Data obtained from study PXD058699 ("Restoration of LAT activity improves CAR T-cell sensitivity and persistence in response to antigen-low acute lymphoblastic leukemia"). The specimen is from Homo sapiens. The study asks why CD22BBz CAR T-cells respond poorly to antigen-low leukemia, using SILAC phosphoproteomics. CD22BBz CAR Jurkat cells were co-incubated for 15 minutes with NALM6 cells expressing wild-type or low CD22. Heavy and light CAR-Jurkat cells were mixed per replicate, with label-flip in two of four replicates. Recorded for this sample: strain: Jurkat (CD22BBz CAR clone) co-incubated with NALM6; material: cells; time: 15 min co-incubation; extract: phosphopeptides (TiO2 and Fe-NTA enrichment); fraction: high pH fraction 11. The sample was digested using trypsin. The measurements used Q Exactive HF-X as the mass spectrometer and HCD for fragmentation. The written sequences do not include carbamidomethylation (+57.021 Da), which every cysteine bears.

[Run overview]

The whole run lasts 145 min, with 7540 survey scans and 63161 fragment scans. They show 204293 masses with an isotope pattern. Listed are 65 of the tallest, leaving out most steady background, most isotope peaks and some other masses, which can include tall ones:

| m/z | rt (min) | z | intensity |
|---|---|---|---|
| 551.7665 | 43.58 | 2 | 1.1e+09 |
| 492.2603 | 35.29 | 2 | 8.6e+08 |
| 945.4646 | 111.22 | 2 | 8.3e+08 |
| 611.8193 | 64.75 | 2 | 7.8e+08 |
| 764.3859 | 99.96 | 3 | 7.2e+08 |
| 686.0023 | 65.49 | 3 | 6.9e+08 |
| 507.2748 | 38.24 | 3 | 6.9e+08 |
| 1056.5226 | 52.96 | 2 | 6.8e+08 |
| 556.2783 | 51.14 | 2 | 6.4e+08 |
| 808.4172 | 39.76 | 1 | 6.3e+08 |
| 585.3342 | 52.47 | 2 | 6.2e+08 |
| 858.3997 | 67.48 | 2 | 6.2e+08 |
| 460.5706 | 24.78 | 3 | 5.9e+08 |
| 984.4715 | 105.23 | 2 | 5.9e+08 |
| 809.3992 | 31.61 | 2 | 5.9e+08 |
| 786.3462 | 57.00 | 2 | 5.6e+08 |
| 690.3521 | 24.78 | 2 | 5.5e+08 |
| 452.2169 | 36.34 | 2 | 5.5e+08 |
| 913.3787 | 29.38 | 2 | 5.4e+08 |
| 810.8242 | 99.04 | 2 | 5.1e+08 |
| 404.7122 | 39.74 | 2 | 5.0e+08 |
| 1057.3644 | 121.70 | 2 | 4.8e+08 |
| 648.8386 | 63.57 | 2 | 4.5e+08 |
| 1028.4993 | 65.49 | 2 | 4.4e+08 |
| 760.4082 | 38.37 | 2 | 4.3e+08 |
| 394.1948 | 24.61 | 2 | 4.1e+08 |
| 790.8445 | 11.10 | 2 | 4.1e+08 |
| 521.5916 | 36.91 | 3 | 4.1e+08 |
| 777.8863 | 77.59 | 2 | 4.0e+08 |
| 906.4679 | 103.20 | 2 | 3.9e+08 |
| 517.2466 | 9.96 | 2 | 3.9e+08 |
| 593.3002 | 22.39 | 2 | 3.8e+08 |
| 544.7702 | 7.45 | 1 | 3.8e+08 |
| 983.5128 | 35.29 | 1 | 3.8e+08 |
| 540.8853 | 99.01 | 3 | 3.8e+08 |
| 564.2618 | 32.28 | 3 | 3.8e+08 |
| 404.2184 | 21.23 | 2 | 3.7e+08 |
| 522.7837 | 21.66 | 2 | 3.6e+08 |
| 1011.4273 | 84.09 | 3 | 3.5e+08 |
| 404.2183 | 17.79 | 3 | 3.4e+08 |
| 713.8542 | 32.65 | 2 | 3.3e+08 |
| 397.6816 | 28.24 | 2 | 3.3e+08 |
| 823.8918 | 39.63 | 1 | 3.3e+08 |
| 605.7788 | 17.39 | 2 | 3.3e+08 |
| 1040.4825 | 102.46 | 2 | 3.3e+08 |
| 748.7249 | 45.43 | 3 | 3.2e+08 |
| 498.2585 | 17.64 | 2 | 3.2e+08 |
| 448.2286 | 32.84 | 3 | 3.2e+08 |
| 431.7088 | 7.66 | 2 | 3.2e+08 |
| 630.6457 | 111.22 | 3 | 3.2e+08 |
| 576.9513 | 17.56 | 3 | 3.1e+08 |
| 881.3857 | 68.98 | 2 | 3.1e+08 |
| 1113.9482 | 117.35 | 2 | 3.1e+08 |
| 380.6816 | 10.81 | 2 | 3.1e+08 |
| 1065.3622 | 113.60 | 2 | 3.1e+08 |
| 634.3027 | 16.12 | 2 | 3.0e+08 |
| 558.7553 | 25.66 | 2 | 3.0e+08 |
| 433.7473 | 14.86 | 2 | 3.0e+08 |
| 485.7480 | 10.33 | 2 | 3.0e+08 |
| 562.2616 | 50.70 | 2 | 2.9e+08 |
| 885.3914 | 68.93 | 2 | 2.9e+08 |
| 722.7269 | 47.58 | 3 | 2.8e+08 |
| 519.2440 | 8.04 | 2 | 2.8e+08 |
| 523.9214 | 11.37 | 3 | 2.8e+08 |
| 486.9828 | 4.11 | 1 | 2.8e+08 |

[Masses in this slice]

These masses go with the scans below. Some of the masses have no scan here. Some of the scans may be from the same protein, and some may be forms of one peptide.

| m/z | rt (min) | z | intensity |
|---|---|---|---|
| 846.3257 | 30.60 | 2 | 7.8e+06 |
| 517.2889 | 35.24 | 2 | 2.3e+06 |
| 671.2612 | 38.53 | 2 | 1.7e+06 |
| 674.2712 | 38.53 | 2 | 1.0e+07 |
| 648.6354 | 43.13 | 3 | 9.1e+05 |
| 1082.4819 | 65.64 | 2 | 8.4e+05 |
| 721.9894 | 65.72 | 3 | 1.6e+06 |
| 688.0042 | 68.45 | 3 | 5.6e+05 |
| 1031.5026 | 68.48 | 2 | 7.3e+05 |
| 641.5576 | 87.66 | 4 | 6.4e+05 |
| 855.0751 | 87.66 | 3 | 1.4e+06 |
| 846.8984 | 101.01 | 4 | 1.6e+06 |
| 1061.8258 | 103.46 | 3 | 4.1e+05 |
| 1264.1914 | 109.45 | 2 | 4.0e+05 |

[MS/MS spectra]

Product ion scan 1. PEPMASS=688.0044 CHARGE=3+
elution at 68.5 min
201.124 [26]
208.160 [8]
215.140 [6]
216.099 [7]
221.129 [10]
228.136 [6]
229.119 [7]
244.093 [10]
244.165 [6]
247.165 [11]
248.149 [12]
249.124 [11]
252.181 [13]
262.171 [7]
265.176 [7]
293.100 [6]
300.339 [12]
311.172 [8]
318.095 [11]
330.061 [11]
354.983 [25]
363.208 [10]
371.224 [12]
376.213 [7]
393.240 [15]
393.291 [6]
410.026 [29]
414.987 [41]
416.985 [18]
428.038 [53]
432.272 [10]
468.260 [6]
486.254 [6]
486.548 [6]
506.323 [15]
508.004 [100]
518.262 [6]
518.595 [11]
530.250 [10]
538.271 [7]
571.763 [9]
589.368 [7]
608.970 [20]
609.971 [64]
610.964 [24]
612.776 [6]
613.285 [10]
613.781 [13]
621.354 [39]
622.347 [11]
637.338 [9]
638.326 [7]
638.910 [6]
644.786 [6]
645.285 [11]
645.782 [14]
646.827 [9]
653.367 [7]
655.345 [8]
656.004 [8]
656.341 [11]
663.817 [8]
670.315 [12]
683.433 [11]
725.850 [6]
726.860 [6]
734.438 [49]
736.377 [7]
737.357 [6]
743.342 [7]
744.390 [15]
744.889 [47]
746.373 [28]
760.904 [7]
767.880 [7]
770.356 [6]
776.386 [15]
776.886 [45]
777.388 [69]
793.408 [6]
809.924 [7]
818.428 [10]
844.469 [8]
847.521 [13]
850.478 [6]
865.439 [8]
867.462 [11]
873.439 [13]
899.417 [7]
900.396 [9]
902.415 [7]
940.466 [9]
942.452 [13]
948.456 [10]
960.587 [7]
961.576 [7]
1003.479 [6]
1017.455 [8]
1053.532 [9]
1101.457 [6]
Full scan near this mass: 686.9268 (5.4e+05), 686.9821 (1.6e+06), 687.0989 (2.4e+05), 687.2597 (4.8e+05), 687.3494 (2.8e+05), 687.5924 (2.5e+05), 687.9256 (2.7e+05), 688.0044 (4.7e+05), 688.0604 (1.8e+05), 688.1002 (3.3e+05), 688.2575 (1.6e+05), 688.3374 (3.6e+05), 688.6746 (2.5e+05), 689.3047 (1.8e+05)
What each peak is:
734.438,y6+
621.354,y5+
201.124,b2+
506.323,y4+
393.240,y3+
847.521,y7+
818.428,y14-H3PO4++
311.172,b3-H2O+
655.345,prec-H3PO4+++
760.904,y13-H3PO4++
376.213,y3-NH3+
961.576,y8+
262.171,y2-NH3+
1101.457,b9+
1003.479,b9-H3PO4+
Potential peptides:
1) SLQDDS[+79.9663]K[+4.0251]NENLLDLNQK[+4.0251] (confidence 98%)

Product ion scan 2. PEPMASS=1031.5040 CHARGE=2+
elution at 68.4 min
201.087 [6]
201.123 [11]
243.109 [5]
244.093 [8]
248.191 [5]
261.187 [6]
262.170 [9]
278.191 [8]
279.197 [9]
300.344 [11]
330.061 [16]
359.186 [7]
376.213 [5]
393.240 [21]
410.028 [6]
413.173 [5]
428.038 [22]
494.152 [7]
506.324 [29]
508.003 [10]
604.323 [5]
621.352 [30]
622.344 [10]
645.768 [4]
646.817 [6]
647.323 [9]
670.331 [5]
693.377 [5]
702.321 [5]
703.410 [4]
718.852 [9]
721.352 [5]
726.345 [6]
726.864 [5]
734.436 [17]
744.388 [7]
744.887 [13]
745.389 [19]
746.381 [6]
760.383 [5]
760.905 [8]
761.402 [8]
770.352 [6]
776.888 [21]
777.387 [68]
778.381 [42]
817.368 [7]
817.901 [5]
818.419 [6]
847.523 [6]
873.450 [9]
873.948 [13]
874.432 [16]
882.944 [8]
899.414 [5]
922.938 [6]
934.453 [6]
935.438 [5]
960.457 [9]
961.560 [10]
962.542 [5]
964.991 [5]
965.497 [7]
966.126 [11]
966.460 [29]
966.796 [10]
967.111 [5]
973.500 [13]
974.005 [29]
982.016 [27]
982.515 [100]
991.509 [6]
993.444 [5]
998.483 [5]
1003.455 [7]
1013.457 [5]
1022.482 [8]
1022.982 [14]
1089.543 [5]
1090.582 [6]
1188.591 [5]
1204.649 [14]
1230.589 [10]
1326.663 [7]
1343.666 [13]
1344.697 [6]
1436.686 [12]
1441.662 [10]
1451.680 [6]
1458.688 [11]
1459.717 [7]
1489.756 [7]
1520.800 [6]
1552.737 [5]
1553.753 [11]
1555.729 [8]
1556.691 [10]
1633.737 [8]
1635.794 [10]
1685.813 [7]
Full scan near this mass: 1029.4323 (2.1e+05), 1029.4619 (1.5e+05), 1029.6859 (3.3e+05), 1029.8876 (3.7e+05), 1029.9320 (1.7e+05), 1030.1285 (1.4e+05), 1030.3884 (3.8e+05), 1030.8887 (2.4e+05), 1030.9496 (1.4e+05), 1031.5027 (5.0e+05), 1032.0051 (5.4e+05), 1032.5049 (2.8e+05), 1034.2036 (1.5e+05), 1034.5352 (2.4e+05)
Same neutral mass as scan 1, in a different charge state and at about the same time. Shared peaks include that scan's b2+, y3+, y4+, y5+, y6+, y7+ and y8+.
What each peak is:
982.515,prec-H3PO4++
621.352,y5+
506.324,y4+
393.240,y3+
734.436,y6+
1204.649,y10+
1022.982,prec-NH3++
1343.666,b12-H3PO4+
201.123,b2+
1230.589,b11-H3PO4+
1441.662,b12+
961.560,y8+
1556.691,b13+
262.170,y2-NH3+
279.197,y2+
761.402,y13-H3PO4++ M+1
760.905,y13-H3PO4++
922.938,y15-NH3++
847.523,y7+
818.419,y14-H3PO4++
261.187,y2-H2O+
760.383,b7-H3PO4+
376.213,y3-NH3+
604.323,y5-NH3+
Potential peptides:
1) SLQDDS[+79.9663]K[+4.0251]NENLLDLNQK[+4.0251] (confidence 99%)

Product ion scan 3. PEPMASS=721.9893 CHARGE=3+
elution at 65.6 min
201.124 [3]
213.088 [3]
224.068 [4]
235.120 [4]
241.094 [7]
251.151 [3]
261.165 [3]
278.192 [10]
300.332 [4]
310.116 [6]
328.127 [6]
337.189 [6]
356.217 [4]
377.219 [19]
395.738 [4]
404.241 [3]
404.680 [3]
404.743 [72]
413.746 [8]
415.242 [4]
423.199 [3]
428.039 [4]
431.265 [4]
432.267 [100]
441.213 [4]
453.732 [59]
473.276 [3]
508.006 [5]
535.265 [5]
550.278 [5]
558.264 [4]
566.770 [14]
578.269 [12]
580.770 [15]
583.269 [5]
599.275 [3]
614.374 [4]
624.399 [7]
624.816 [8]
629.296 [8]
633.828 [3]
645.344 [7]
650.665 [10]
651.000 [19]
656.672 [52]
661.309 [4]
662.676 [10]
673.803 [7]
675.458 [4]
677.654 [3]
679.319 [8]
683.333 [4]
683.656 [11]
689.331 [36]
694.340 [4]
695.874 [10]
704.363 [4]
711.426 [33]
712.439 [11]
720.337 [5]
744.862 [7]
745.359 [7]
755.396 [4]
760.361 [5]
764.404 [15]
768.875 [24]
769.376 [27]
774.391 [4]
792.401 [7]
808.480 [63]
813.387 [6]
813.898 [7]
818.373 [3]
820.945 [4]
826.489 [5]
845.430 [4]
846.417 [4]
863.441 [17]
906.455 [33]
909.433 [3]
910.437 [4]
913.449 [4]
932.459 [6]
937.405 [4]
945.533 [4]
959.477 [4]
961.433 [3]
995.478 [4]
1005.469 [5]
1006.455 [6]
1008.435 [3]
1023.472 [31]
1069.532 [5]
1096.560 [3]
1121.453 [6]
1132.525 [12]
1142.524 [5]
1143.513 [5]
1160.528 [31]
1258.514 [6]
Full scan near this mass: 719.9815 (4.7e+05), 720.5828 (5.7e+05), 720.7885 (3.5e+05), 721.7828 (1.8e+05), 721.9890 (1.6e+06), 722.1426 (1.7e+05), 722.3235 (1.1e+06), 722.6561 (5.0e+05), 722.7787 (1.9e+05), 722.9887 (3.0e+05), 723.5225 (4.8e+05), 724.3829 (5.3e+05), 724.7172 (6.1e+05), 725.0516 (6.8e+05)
What each peak is:
432.267,y4+
404.743,y8-H3PO4++
808.480,y8-H3PO4+
453.732,y8++
689.331,prec-H3PO4+++
711.426,y7-H3PO4+
906.455,y8+
1160.528,b11-H3PO4+
1023.472,b10-H3PO4+
863.441,b9-H3PO4+
764.404,y14-H3PO4++
580.770,b11-H3PO4++
578.269,b6-H3PO4+
695.874,y13-H3PO4++
278.192,y2+
679.319,b7-H3PO4+
629.296,b12-H3PO4++
792.401,b8-H3PO4+
745.359,y13++ M+1
744.862,y13++
241.094,b3-H3PO4+
645.344,y12-H3PO4++
813.387,y14++
328.127,b4-H3PO4+
1121.453,b10+
1258.514,b11+
356.217,y7-H3PO4++
614.374,y6-H3PO4+
820.945,y15-H3PO4++
415.242,y4-NH3+
913.449,y16++
441.213,b5-H3PO4+
235.120,internal HP
694.340,y12++
945.533,y9-H3PO4+
473.276,y9-H3PO4++
261.165,y2-NH3+
251.151,y5-H3PO4++
201.124,internal SL
Potential peptides:
1) S[+79.9663]NGSLHTLACHPPLS[+79.9663]PGPR[+6.0201] (confidence 98%)

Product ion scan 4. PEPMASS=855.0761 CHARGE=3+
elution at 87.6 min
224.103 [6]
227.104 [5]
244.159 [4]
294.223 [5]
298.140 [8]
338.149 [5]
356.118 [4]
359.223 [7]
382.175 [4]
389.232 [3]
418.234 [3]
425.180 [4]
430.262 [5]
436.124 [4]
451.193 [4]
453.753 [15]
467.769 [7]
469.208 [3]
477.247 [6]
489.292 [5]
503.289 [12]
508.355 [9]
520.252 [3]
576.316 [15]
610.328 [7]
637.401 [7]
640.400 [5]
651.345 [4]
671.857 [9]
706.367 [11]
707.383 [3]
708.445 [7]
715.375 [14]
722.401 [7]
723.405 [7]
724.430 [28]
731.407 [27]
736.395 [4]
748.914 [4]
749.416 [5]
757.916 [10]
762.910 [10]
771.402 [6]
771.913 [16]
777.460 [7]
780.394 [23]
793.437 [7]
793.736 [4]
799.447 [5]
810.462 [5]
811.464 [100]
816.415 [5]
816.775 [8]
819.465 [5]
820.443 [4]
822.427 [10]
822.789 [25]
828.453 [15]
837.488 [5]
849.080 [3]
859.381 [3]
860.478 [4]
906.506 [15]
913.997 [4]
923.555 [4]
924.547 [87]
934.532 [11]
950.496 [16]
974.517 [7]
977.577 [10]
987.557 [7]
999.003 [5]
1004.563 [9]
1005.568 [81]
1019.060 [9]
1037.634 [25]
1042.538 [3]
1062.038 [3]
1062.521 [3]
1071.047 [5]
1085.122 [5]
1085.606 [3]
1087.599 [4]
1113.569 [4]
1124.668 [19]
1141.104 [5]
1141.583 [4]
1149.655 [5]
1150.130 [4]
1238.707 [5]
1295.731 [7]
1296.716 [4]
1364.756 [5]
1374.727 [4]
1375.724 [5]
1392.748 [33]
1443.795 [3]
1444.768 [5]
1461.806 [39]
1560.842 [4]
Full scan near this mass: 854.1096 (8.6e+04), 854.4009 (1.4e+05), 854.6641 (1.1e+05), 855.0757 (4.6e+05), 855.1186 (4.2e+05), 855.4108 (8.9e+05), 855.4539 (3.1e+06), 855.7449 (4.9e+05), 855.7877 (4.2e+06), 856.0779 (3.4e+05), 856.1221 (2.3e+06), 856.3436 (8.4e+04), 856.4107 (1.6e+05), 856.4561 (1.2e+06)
What each peak is:
950.496,y18++
723.405,y7+
974.517,y9+
610.328,y6+
224.103,b3-H3PO4+
1071.047,y21++
860.478,y8+
1087.599,y10+
382.175,b5-H3PO4+
1042.538,y20++
1062.038,y21-H2O++
849.080,prec-H2O+++
Potential peptides:
1) S[+79.9663]PGTGPSPFSSSLGHLNHLGGSLDR[+6.0201] (confidence 90%)

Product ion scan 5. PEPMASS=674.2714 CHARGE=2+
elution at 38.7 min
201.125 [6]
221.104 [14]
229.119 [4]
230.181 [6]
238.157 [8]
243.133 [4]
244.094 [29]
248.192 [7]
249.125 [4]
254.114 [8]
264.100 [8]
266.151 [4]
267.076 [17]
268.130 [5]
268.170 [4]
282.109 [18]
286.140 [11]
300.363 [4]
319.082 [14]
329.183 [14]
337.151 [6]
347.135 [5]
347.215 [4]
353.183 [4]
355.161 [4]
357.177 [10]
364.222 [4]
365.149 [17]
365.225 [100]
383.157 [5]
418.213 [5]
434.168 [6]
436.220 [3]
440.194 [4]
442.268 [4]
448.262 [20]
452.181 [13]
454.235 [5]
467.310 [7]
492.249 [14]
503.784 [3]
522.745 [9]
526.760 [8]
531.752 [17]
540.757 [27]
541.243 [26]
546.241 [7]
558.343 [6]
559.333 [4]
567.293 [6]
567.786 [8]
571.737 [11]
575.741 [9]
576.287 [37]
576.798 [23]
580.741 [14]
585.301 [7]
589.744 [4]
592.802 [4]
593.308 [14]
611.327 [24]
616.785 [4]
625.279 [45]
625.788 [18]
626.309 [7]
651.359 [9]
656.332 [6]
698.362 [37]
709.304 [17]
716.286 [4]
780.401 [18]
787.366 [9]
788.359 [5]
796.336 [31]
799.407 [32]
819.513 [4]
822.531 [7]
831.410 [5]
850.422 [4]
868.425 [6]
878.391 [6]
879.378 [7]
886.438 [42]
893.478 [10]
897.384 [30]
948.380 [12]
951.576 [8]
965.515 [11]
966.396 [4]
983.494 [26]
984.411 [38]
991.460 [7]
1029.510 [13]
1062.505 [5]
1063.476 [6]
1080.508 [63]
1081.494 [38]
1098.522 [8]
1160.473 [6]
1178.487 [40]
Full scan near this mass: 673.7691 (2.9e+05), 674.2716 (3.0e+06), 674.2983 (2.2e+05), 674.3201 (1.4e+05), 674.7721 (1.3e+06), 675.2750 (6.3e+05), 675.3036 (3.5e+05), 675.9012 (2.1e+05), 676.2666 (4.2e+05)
What each peak is:
365.225,y3+
625.279,prec-H3PO4++
886.438,y8-H3PO4+
984.411,y8+
698.362,y6-H3PO4+
799.407,y7-H3PO4+
796.336,y6+
897.384,y7+
541.243,y9++
983.494,y9-H3PO4+
611.327,y5-H3PO4+
448.262,y4-H3PO4+
709.304,y5+
267.076,b2+
492.249,y9-H3PO4++
286.140,internal PST
575.741,y10-H3PO4++
546.241,y4+
879.378,y7-H2O+
1063.476,y9-H2O+
268.130,internal PST-H2O
454.235,b5-H3PO4+
268.170,y2+
347.215,y3-H2O+
440.194,y7-H2O++
353.183,b4-H3PO4+
966.396,y8-H2O+
266.151,b3-H3PO4+
355.161,y5++
Potential peptides:
1) VS[+79.9663]PSTSYT[+79.9663]PSR[+6.0201] (confidence 98%)

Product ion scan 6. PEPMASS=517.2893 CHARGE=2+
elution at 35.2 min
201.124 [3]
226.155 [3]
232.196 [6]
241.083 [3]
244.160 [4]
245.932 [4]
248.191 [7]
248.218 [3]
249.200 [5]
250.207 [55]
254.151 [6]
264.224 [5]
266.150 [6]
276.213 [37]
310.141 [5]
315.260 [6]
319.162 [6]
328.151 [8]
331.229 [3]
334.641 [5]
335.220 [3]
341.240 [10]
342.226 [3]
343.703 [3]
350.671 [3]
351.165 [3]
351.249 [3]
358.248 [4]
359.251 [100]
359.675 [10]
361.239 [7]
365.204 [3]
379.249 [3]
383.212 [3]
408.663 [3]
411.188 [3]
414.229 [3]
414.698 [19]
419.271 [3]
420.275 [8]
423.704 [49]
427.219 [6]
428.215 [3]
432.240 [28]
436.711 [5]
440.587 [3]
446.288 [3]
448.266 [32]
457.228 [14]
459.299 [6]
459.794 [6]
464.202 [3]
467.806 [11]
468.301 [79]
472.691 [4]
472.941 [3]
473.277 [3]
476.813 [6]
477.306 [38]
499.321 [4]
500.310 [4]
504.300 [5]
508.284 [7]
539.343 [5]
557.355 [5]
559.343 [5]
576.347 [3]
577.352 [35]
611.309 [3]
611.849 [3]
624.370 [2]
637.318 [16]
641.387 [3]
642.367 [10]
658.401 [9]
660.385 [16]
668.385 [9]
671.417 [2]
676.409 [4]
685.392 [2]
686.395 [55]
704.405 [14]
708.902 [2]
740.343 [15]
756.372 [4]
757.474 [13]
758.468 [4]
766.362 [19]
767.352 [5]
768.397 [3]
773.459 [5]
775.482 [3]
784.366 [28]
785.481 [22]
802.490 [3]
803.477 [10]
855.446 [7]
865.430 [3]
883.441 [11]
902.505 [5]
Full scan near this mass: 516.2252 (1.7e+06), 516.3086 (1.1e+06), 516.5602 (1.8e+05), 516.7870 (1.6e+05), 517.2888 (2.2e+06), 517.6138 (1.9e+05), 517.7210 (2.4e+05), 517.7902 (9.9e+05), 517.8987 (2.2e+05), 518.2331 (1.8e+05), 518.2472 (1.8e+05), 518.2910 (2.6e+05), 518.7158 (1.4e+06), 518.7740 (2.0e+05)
What each peak is:
359.251,b3-H3PO4+
468.301,prec-H3PO4++
250.207,y2+
686.395,b6-H3PO4+
276.213,b2+
577.352,y5+
784.366,b6+
766.362,b6-H2O+
637.318,b5-H2O+
660.385,y6-H3PO4+
457.228,b3+
883.441,b7+
328.151,internal PTE
361.239,y3-H2O+
855.446,a7+
508.284,prec-H2O++
427.219,y7-H2O++
232.196,y2-H2O+
319.162,b5-H2O++
559.343,y5-H2O+
767.352,b6-NH3+
310.141,internal PTE-H2O
557.355,b5-H3PO4+
756.372,a6+
379.249,y3+
248.218,a2+
343.703,b6-H3PO4++
865.430,b7-H2O+
Potential peptides:
1) R[+6.0201]LT[+79.9663]PTEVK[+4.0251] (confidence 99%)

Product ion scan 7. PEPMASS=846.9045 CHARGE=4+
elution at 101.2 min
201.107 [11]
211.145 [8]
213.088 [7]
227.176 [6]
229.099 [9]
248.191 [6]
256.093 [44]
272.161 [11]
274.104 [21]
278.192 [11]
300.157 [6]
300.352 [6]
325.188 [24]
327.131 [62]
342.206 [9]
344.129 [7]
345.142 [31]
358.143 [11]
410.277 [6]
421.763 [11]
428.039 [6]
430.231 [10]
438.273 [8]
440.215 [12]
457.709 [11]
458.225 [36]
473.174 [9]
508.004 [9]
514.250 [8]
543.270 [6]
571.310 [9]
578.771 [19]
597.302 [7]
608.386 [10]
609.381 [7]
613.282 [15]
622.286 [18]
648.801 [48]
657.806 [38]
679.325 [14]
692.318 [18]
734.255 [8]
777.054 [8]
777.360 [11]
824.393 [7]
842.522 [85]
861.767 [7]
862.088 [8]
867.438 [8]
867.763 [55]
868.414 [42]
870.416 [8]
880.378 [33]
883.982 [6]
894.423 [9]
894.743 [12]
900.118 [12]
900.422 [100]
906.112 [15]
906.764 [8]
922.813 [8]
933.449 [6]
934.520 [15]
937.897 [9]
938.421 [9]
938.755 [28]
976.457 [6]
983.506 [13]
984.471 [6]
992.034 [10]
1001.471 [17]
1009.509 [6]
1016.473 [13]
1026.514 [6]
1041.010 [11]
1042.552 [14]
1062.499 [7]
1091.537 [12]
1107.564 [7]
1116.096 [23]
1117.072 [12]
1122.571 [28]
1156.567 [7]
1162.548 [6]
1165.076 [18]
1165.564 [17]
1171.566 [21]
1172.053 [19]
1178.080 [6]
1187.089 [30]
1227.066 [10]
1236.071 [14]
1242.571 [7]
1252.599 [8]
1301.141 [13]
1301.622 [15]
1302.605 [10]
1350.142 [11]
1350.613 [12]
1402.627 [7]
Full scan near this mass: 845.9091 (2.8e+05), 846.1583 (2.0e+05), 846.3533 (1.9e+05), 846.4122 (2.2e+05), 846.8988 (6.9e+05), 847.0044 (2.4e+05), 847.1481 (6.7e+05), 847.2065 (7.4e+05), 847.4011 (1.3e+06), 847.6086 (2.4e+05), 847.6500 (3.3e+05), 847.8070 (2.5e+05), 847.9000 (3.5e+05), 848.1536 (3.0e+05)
What each peak is:
900.422,y23+++
842.522,y8+
327.131,b4-H2O+
256.093,b3-H2O+
458.225,b5+
345.142,b4+
1187.089,y21-H3PO4++
1122.571,y20-H3PO4++
938.755,y24+++
274.104,b3+
1171.566,y20++
934.520,y17-H3PO4++
1042.552,y19-H3PO4++
1236.071,y21++
983.506,y17++
1301.141,y23-H3PO4++
1091.537,y19++
440.215,b5-H2O+
272.161,internal SAL
358.143,internal PME
278.192,y2+
421.763,y8++
1350.142,y23++
1041.010,y18++
992.034,y18-H3PO4++
1227.066,y21-H2O++
430.231,a5+
473.174,internal DPME
342.206,internal LLD
571.310,b6+
734.255,internal PMECTD
1252.599,y22-H3PO4++
824.393,y21+++
213.088,internal DP
344.129,internal DPM
883.982,y16-H3PO4++
1009.509,y9+
976.457,y25+++
227.176,internal LL
1162.548,y20-H2O++
Potential peptides:
1) DASALLDPMECTDTAEEQR[+6.0201]VHS[+79.9663]PPASLVPR[+6.0201] (confidence 90%)

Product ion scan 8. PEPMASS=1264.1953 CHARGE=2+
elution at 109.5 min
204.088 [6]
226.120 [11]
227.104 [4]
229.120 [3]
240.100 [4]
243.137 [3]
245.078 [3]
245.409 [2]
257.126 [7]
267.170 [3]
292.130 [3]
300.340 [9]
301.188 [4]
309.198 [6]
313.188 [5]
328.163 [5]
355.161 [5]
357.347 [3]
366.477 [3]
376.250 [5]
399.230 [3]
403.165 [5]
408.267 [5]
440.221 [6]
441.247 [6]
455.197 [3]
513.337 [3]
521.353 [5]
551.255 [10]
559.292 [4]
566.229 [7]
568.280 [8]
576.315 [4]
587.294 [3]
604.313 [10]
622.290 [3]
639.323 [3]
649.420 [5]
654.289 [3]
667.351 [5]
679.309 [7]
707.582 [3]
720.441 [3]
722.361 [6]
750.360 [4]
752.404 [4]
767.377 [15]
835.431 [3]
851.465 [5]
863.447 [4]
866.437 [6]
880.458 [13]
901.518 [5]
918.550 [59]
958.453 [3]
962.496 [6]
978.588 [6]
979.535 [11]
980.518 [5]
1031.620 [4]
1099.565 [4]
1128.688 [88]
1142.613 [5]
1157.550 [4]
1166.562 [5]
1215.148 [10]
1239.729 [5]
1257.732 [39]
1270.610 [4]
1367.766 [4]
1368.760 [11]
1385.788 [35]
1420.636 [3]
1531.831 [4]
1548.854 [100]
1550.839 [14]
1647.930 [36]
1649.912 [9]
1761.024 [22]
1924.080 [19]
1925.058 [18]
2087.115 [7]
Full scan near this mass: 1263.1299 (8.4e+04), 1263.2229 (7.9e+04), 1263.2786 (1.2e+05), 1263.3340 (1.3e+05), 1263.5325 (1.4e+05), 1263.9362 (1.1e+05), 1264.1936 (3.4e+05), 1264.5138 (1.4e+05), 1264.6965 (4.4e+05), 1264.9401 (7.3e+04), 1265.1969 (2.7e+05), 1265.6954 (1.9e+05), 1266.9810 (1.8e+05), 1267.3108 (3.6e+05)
What each peak is:
1548.854,y13+
1128.688,y10+
918.550,y8+
1257.732,y11+
1647.930,y14+
1385.788,y12+
1761.024,y15+
1924.080,y16+
767.377,b6+
880.458,b7+
1368.760,y12-NH3+
979.535,b8+
604.313,b5+
568.280,internal QYYL
2087.115,y17+
257.126,internal QQ
441.247,b4+
440.221,internal YYL
309.198,y2+
962.496,b8-NH3+
1239.729,y11-H2O+
313.188,b3+
328.163,internal AQQ
408.267,y3+
521.353,y4+
649.420,y5+
355.161,internal QEP
901.518,y8-NH3+
576.315,a5+
227.104,internal EP
1531.831,y13-NH3+
750.360,b6-NH3+
1367.766,y12-H2O+
720.441,y6+
455.197,internal QYY
587.294,b5-NH3+
292.130,internal QY
Potential peptides:
1) LAQQYYLVYQEPIPTAQLVQR[+6.0201] (confidence 99%)

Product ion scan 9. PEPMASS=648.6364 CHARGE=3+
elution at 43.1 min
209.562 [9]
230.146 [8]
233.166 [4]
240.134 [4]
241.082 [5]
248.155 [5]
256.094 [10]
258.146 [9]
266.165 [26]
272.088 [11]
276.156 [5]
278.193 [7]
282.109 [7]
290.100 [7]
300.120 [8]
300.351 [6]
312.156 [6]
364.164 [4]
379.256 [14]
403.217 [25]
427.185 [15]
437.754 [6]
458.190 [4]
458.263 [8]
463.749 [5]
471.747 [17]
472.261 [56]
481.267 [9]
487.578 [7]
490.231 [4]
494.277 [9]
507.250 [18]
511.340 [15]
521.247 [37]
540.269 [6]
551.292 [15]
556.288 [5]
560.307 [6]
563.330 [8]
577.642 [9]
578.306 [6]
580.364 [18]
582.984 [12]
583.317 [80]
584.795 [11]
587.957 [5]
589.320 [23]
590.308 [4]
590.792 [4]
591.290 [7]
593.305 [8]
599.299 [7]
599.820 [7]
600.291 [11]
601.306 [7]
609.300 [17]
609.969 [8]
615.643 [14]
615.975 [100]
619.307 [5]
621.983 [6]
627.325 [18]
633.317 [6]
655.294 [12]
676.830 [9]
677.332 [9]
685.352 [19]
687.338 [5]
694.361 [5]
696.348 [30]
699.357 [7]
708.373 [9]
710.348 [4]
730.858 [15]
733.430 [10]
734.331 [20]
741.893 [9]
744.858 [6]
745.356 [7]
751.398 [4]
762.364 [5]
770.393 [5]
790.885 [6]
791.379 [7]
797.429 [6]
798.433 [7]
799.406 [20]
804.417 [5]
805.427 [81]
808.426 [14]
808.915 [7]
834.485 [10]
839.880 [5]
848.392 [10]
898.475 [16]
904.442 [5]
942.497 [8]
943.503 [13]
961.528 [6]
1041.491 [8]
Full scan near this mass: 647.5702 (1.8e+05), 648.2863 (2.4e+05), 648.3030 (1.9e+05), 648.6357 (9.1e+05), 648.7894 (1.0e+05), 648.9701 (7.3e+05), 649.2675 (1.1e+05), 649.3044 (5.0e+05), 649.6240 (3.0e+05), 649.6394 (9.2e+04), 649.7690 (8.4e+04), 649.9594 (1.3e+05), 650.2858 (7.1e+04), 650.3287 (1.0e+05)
What each peak is:
615.975,prec-H3PO4+++
805.427,y7+
521.247,b8-H3PO4++
266.165,y2+
403.217,y7++
734.331,b12-H3PO4++
609.300,y5+
471.747,y8++
511.340,b4-H3PO4+
427.185,internal PVDD
379.256,y3+
655.294,internal PVDDID
584.795,y10++
848.392,b14-H3PO4++
677.332,b11-H3PO4++ M+1
494.277,y4+
676.830,b11-H3PO4++
708.373,y6+
1041.491,b8-H3PO4+
942.497,y8+
591.290,y5-H2O+
312.156,internal PVD
790.885,b13-H3PO4++
540.269,internal PVDDI
619.307,b10-H3PO4++
839.880,b13++
248.155,y2-H2O+
904.442,b7-H3PO4+
364.164,internal PEH
Potential peptides:
1) S[+79.9663]FR[+6.0201]K[+4.0251]S[+79.9663]PEHPVDDIDK[+4.0251] (confidence 99%)

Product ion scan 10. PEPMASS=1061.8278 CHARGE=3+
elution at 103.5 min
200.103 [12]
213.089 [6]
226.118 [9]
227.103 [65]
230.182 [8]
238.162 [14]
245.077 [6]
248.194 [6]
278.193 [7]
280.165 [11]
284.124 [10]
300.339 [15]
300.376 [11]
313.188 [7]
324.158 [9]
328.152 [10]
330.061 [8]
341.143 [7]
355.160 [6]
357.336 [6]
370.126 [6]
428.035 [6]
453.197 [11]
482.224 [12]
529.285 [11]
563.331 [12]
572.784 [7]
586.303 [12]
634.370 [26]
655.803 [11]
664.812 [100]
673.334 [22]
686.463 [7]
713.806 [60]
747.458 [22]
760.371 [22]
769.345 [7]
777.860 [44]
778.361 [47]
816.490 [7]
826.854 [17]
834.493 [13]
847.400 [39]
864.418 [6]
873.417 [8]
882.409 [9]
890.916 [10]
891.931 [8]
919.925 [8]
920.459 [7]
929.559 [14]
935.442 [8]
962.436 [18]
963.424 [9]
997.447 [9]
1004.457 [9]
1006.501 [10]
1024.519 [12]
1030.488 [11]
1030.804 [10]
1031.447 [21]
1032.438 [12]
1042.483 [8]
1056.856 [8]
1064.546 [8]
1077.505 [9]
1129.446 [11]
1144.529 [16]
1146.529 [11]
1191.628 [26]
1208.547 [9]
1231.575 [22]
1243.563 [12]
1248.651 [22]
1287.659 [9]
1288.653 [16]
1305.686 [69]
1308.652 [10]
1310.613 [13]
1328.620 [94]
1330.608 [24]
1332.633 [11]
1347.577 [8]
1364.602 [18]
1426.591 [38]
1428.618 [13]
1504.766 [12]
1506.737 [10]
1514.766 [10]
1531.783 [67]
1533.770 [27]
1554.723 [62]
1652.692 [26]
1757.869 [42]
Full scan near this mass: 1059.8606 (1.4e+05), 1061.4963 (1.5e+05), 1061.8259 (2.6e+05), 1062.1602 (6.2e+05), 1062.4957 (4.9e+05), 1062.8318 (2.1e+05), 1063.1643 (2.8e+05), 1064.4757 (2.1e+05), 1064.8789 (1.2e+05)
What each peak is:
664.812,y14-H3PO4++
1328.620,y14-H3PO4+
1305.686,b13+
1531.783,b15+
227.103,internal PE
1554.723,y16-H3PO4+
713.806,y14++
778.361,y16-H3PO4++ M+1
777.860,y16-H3PO4++
1757.869,b17+
847.400,y9+
1426.591,y14+
634.370,b6+
1191.628,b11+
1652.692,y16+
1330.608,y27-H3PO4++
747.458,b7+
1231.575,y13-H3PO4+
760.371,y8+
1248.651,b12+
673.334,y7+
1031.447,y11-H3PO4+
962.436,y10+
826.854,y16++
1144.529,y12-H3PO4+
1288.653,b13-NH3+
929.559,b9-H2O+
238.162,y2+
834.493,b8+
563.331,b5+
586.303,y6+
200.103,b2+
453.197,internal PEPE
529.285,y5+
1129.446,y11+
284.124,internal GPE
890.916,y18-H3PO4++
1514.766,b15-NH3+
1287.659,b13-H2O+
324.158,internal PEP
313.188,b3+
245.077,internal DE
Potential peptides:
1) AQLLHALSLDEGGPEPEPSLS[+79.9663]DSSSGGSFGR[+6.0201] (confidence 98%)

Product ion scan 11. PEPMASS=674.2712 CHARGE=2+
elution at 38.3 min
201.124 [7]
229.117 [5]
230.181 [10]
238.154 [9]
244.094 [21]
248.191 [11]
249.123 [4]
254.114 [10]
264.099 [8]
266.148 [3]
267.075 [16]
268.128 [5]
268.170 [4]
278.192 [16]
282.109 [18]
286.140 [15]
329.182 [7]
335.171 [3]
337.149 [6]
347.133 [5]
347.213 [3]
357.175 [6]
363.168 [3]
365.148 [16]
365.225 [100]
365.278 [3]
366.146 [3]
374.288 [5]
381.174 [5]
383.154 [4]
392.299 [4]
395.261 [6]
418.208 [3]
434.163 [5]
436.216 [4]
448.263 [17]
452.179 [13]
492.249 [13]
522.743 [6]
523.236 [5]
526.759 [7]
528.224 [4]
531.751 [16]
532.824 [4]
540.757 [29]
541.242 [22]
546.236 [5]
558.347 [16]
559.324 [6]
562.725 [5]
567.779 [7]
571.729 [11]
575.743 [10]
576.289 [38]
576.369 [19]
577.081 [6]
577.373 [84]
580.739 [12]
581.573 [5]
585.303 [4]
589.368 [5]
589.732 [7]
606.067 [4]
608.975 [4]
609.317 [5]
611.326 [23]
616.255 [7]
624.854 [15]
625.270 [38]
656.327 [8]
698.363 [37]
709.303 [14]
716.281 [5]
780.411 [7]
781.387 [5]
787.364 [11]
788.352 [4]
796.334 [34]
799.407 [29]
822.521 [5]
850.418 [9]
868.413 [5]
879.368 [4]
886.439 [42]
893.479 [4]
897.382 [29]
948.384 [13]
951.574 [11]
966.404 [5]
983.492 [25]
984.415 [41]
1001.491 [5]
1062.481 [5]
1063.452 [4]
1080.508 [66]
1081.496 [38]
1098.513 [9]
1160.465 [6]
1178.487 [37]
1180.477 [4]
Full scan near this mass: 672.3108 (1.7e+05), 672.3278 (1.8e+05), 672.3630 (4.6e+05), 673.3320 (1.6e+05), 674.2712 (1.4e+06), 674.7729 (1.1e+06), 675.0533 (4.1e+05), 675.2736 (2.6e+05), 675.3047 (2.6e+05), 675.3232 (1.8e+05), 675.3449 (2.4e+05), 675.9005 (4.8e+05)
The same precursor as scan 5 and at about the same time. Shared peaks include scan 5's y2+, y3+, y4+, y5+, y6+, y7+, y8+ and y9++.
What each peak is:
365.225,y3+
886.439,y8-H3PO4+
984.415,y8+
698.363,y6-H3PO4+
796.334,y6+
799.407,y7-H3PO4+
897.382,y7+
983.492,y9-H3PO4+
611.326,y5-H3PO4+
541.242,y9++
448.263,y4-H3PO4+
267.075,b2+
286.140,internal PST
709.303,y5+
492.249,y9-H3PO4++
575.743,y10-H3PO4++
966.404,y8-H2O+
546.236,y4+
268.128,internal PST-H2O
1063.452,y9-H2O+
879.368,y7-H2O+
528.224,y4-H2O+
268.170,y2+
347.213,y3-H2O+
266.148,b3-H3PO4+
Potential peptides:
1) VS[+79.9663]PSTSYT[+79.9663]PSR[+6.0201] (confidence 99%)

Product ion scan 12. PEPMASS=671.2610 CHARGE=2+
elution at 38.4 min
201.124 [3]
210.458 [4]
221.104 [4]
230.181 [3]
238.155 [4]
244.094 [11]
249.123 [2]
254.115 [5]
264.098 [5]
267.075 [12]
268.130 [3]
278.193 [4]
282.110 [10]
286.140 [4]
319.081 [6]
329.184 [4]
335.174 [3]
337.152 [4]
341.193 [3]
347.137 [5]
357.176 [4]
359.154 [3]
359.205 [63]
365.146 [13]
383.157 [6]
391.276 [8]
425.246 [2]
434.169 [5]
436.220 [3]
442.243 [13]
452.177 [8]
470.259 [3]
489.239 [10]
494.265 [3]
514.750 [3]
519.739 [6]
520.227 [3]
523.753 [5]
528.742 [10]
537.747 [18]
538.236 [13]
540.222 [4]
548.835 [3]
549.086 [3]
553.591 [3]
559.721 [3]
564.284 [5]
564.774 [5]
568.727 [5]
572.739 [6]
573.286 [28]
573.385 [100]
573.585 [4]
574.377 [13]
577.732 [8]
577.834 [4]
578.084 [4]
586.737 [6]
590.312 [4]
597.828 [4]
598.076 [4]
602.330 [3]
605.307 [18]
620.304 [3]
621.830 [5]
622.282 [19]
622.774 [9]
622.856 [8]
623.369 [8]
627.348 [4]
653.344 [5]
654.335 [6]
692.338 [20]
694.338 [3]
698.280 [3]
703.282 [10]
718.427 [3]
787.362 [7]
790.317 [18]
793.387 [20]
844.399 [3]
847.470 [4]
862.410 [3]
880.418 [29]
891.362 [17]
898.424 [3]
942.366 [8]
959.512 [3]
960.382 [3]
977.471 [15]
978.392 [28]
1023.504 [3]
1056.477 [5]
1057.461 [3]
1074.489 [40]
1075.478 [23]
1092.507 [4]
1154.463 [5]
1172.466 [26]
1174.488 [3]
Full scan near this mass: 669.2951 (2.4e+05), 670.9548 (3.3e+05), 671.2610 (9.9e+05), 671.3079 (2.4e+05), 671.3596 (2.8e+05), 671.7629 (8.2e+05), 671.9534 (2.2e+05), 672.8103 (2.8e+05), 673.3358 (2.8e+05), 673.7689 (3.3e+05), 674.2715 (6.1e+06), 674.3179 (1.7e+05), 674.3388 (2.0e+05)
Relative to scan 11, the neutral mass is about 6.02 Da lighter. The peaks in common include scan 11's b2+. Moved by the same mass: scan 11's y3+ to 359.205, y4+ to 540.222, y5+ to 703.282, y6+ to 790.317, y7+ to 891.362.
What each peak is:
359.205,y3+
880.418,y8-H3PO4+
978.392,y8+
793.387,y7-H3PO4+
692.338,y6-H3PO4+
605.307,y5-H3PO4+
790.317,y6+
891.362,y7+
977.471,y9-H3PO4+
442.243,y4-H3PO4+
267.075,b2+
489.239,y9-H3PO4++
703.282,y5+
572.739,y10-H3PO4++
540.222,y4+
286.140,internal PST
341.193,y3-H2O+
268.130,internal PST-H2O
960.382,y8-H2O+
Potential peptides:
1) VS[+79.9663]PSTSYT[+79.9663]PSR (confidence 98%)

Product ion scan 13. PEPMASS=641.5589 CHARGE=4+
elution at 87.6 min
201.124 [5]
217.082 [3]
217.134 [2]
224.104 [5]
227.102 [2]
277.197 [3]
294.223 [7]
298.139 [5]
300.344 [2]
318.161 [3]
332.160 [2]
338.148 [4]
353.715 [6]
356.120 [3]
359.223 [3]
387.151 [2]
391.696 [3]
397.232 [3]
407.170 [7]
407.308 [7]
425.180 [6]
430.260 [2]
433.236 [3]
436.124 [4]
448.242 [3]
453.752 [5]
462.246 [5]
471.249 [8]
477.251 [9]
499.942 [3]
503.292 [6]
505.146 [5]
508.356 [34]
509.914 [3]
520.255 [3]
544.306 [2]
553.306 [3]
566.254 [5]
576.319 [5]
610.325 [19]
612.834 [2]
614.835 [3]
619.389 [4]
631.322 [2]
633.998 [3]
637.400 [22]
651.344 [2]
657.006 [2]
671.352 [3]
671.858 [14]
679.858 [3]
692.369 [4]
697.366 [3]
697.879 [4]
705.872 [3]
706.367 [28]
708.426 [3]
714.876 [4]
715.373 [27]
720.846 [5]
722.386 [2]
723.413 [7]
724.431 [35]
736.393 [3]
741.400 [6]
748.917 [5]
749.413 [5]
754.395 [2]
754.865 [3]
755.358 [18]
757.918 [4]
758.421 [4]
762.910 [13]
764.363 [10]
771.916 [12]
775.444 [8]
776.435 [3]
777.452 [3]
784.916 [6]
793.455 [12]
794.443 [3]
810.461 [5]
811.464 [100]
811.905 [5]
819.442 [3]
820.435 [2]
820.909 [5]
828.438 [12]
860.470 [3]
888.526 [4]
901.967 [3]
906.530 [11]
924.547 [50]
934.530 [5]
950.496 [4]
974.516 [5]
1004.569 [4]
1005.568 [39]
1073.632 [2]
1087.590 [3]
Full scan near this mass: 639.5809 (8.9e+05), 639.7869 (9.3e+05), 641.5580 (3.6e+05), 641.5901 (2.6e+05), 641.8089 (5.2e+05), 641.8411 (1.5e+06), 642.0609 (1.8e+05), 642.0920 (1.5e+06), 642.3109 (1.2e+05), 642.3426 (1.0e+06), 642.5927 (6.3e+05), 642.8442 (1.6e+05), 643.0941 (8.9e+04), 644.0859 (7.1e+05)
Same neutral mass as scan 4, in a different charge state and at about the same time. The peaks in common include scan 4's y6+, y7+, y8+, y9+, y10+ and y18++.
What each peak is:
610.325,y6+
828.438,y16++
723.413,y7+
741.400,y14++
784.916,y15++
974.516,y9+
224.104,b3-H3PO4+
566.254,b7-H3PO4+
697.879,y13++
950.496,y18++
633.998,y18+++
1087.590,y10+
901.967,y17++
860.470,y8+
553.306,y5+
544.306,y10++
612.834,y11++
Potential peptides:
1) S[+79.9663]PGTGPSPFSSSLGHLNHLGGSLDR[+6.0201] (confidence 65%)
2) SPGTGPS[+79.9663]PFSSSLGHLNHLGGSLDR[+6.0201] (confidence 20%)
The doubt is over which residue is modified.

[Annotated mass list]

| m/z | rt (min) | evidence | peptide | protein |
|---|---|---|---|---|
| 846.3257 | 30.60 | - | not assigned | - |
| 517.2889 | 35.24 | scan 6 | R[+6.0201]LT[+79.9663]PTEVK[+4.0251] | PSMA2 |
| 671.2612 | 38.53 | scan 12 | VS[+79.9663]PSTSYT[+79.9663]PSR | MCMBP |
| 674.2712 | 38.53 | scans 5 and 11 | VS[+79.9663]PSTSYT[+79.9663]PSR[+6.0201] | MCMBP |
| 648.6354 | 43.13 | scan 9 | S[+79.9663]FR[+6.0201]K[+4.0251]S[+79.9663]PEHPVDDIDK[+4.0251] | BLTP2 |
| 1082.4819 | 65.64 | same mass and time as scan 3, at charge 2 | S[+79.9663]NGSLHTLACHPPLS[+79.9663]PGPR[+6.0201] | N4BP3 |
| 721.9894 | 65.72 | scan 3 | S[+79.9663]NGSLHTLACHPPLS[+79.9663]PGPR[+6.0201] | N4BP3 |
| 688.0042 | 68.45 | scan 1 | SLQDDS[+79.9663]K[+4.0251]NENLLDLNQK[+4.0251] | BLTP2 |
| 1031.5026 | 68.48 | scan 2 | SLQDDS[+79.9663]K[+4.0251]NENLLDLNQK[+4.0251] | BLTP2 |
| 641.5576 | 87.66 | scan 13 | S[+79.9663]PGTGPSPFSSSLGHLNHLGGSLDR[+6.0201] (site uncertain) | N4BP3 |
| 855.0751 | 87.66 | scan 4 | S[+79.9663]PGTGPSPFSSSLGHLNHLGGSLDR[+6.0201] | N4BP3 |
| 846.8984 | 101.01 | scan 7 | DASALLDPMECTDTAEEQR[+6.0201]VHS[+79.9663]PPASLVPR[+6.0201] | MCMBP |
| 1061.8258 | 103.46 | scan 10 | AQLLHALSLDEGGPEPEPSLS[+79.9663]DSSSGGSFGR[+6.0201] | N4BP3 |
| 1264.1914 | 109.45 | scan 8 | LAQQYYLVYQEPIPTAQLVQR[+6.0201] | PSMA2 |

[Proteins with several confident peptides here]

- Scans 1, 2 and 9: 2 peptides of Bridge-like lipid transfer protein family member 2 (BLTP2, Q14667). These scans cover residues 1841-1857 and 2090-2104 of its 2235 residues.
- Scans 3, 4, 10 and 13: 3 peptides of NEDD4-binding protein 3 (N4BP3, O15049). These scans cover residues 145-163 and 169-224 of its 544 residues.
- Scans 5, 7, 11 and 12: 2 peptides of Mini-chromosome maintenance complex-binding protein (MCMBP, Q9BTE3). These scans cover residues 153-163 and 277-306 of its 642 residues.
- Scans 6 and 8: 2 peptides of Proteasome subunit alpha type-2 (PSMA2, P25787). These scans cover residues 93-113 and 220-227 of its 234 residues.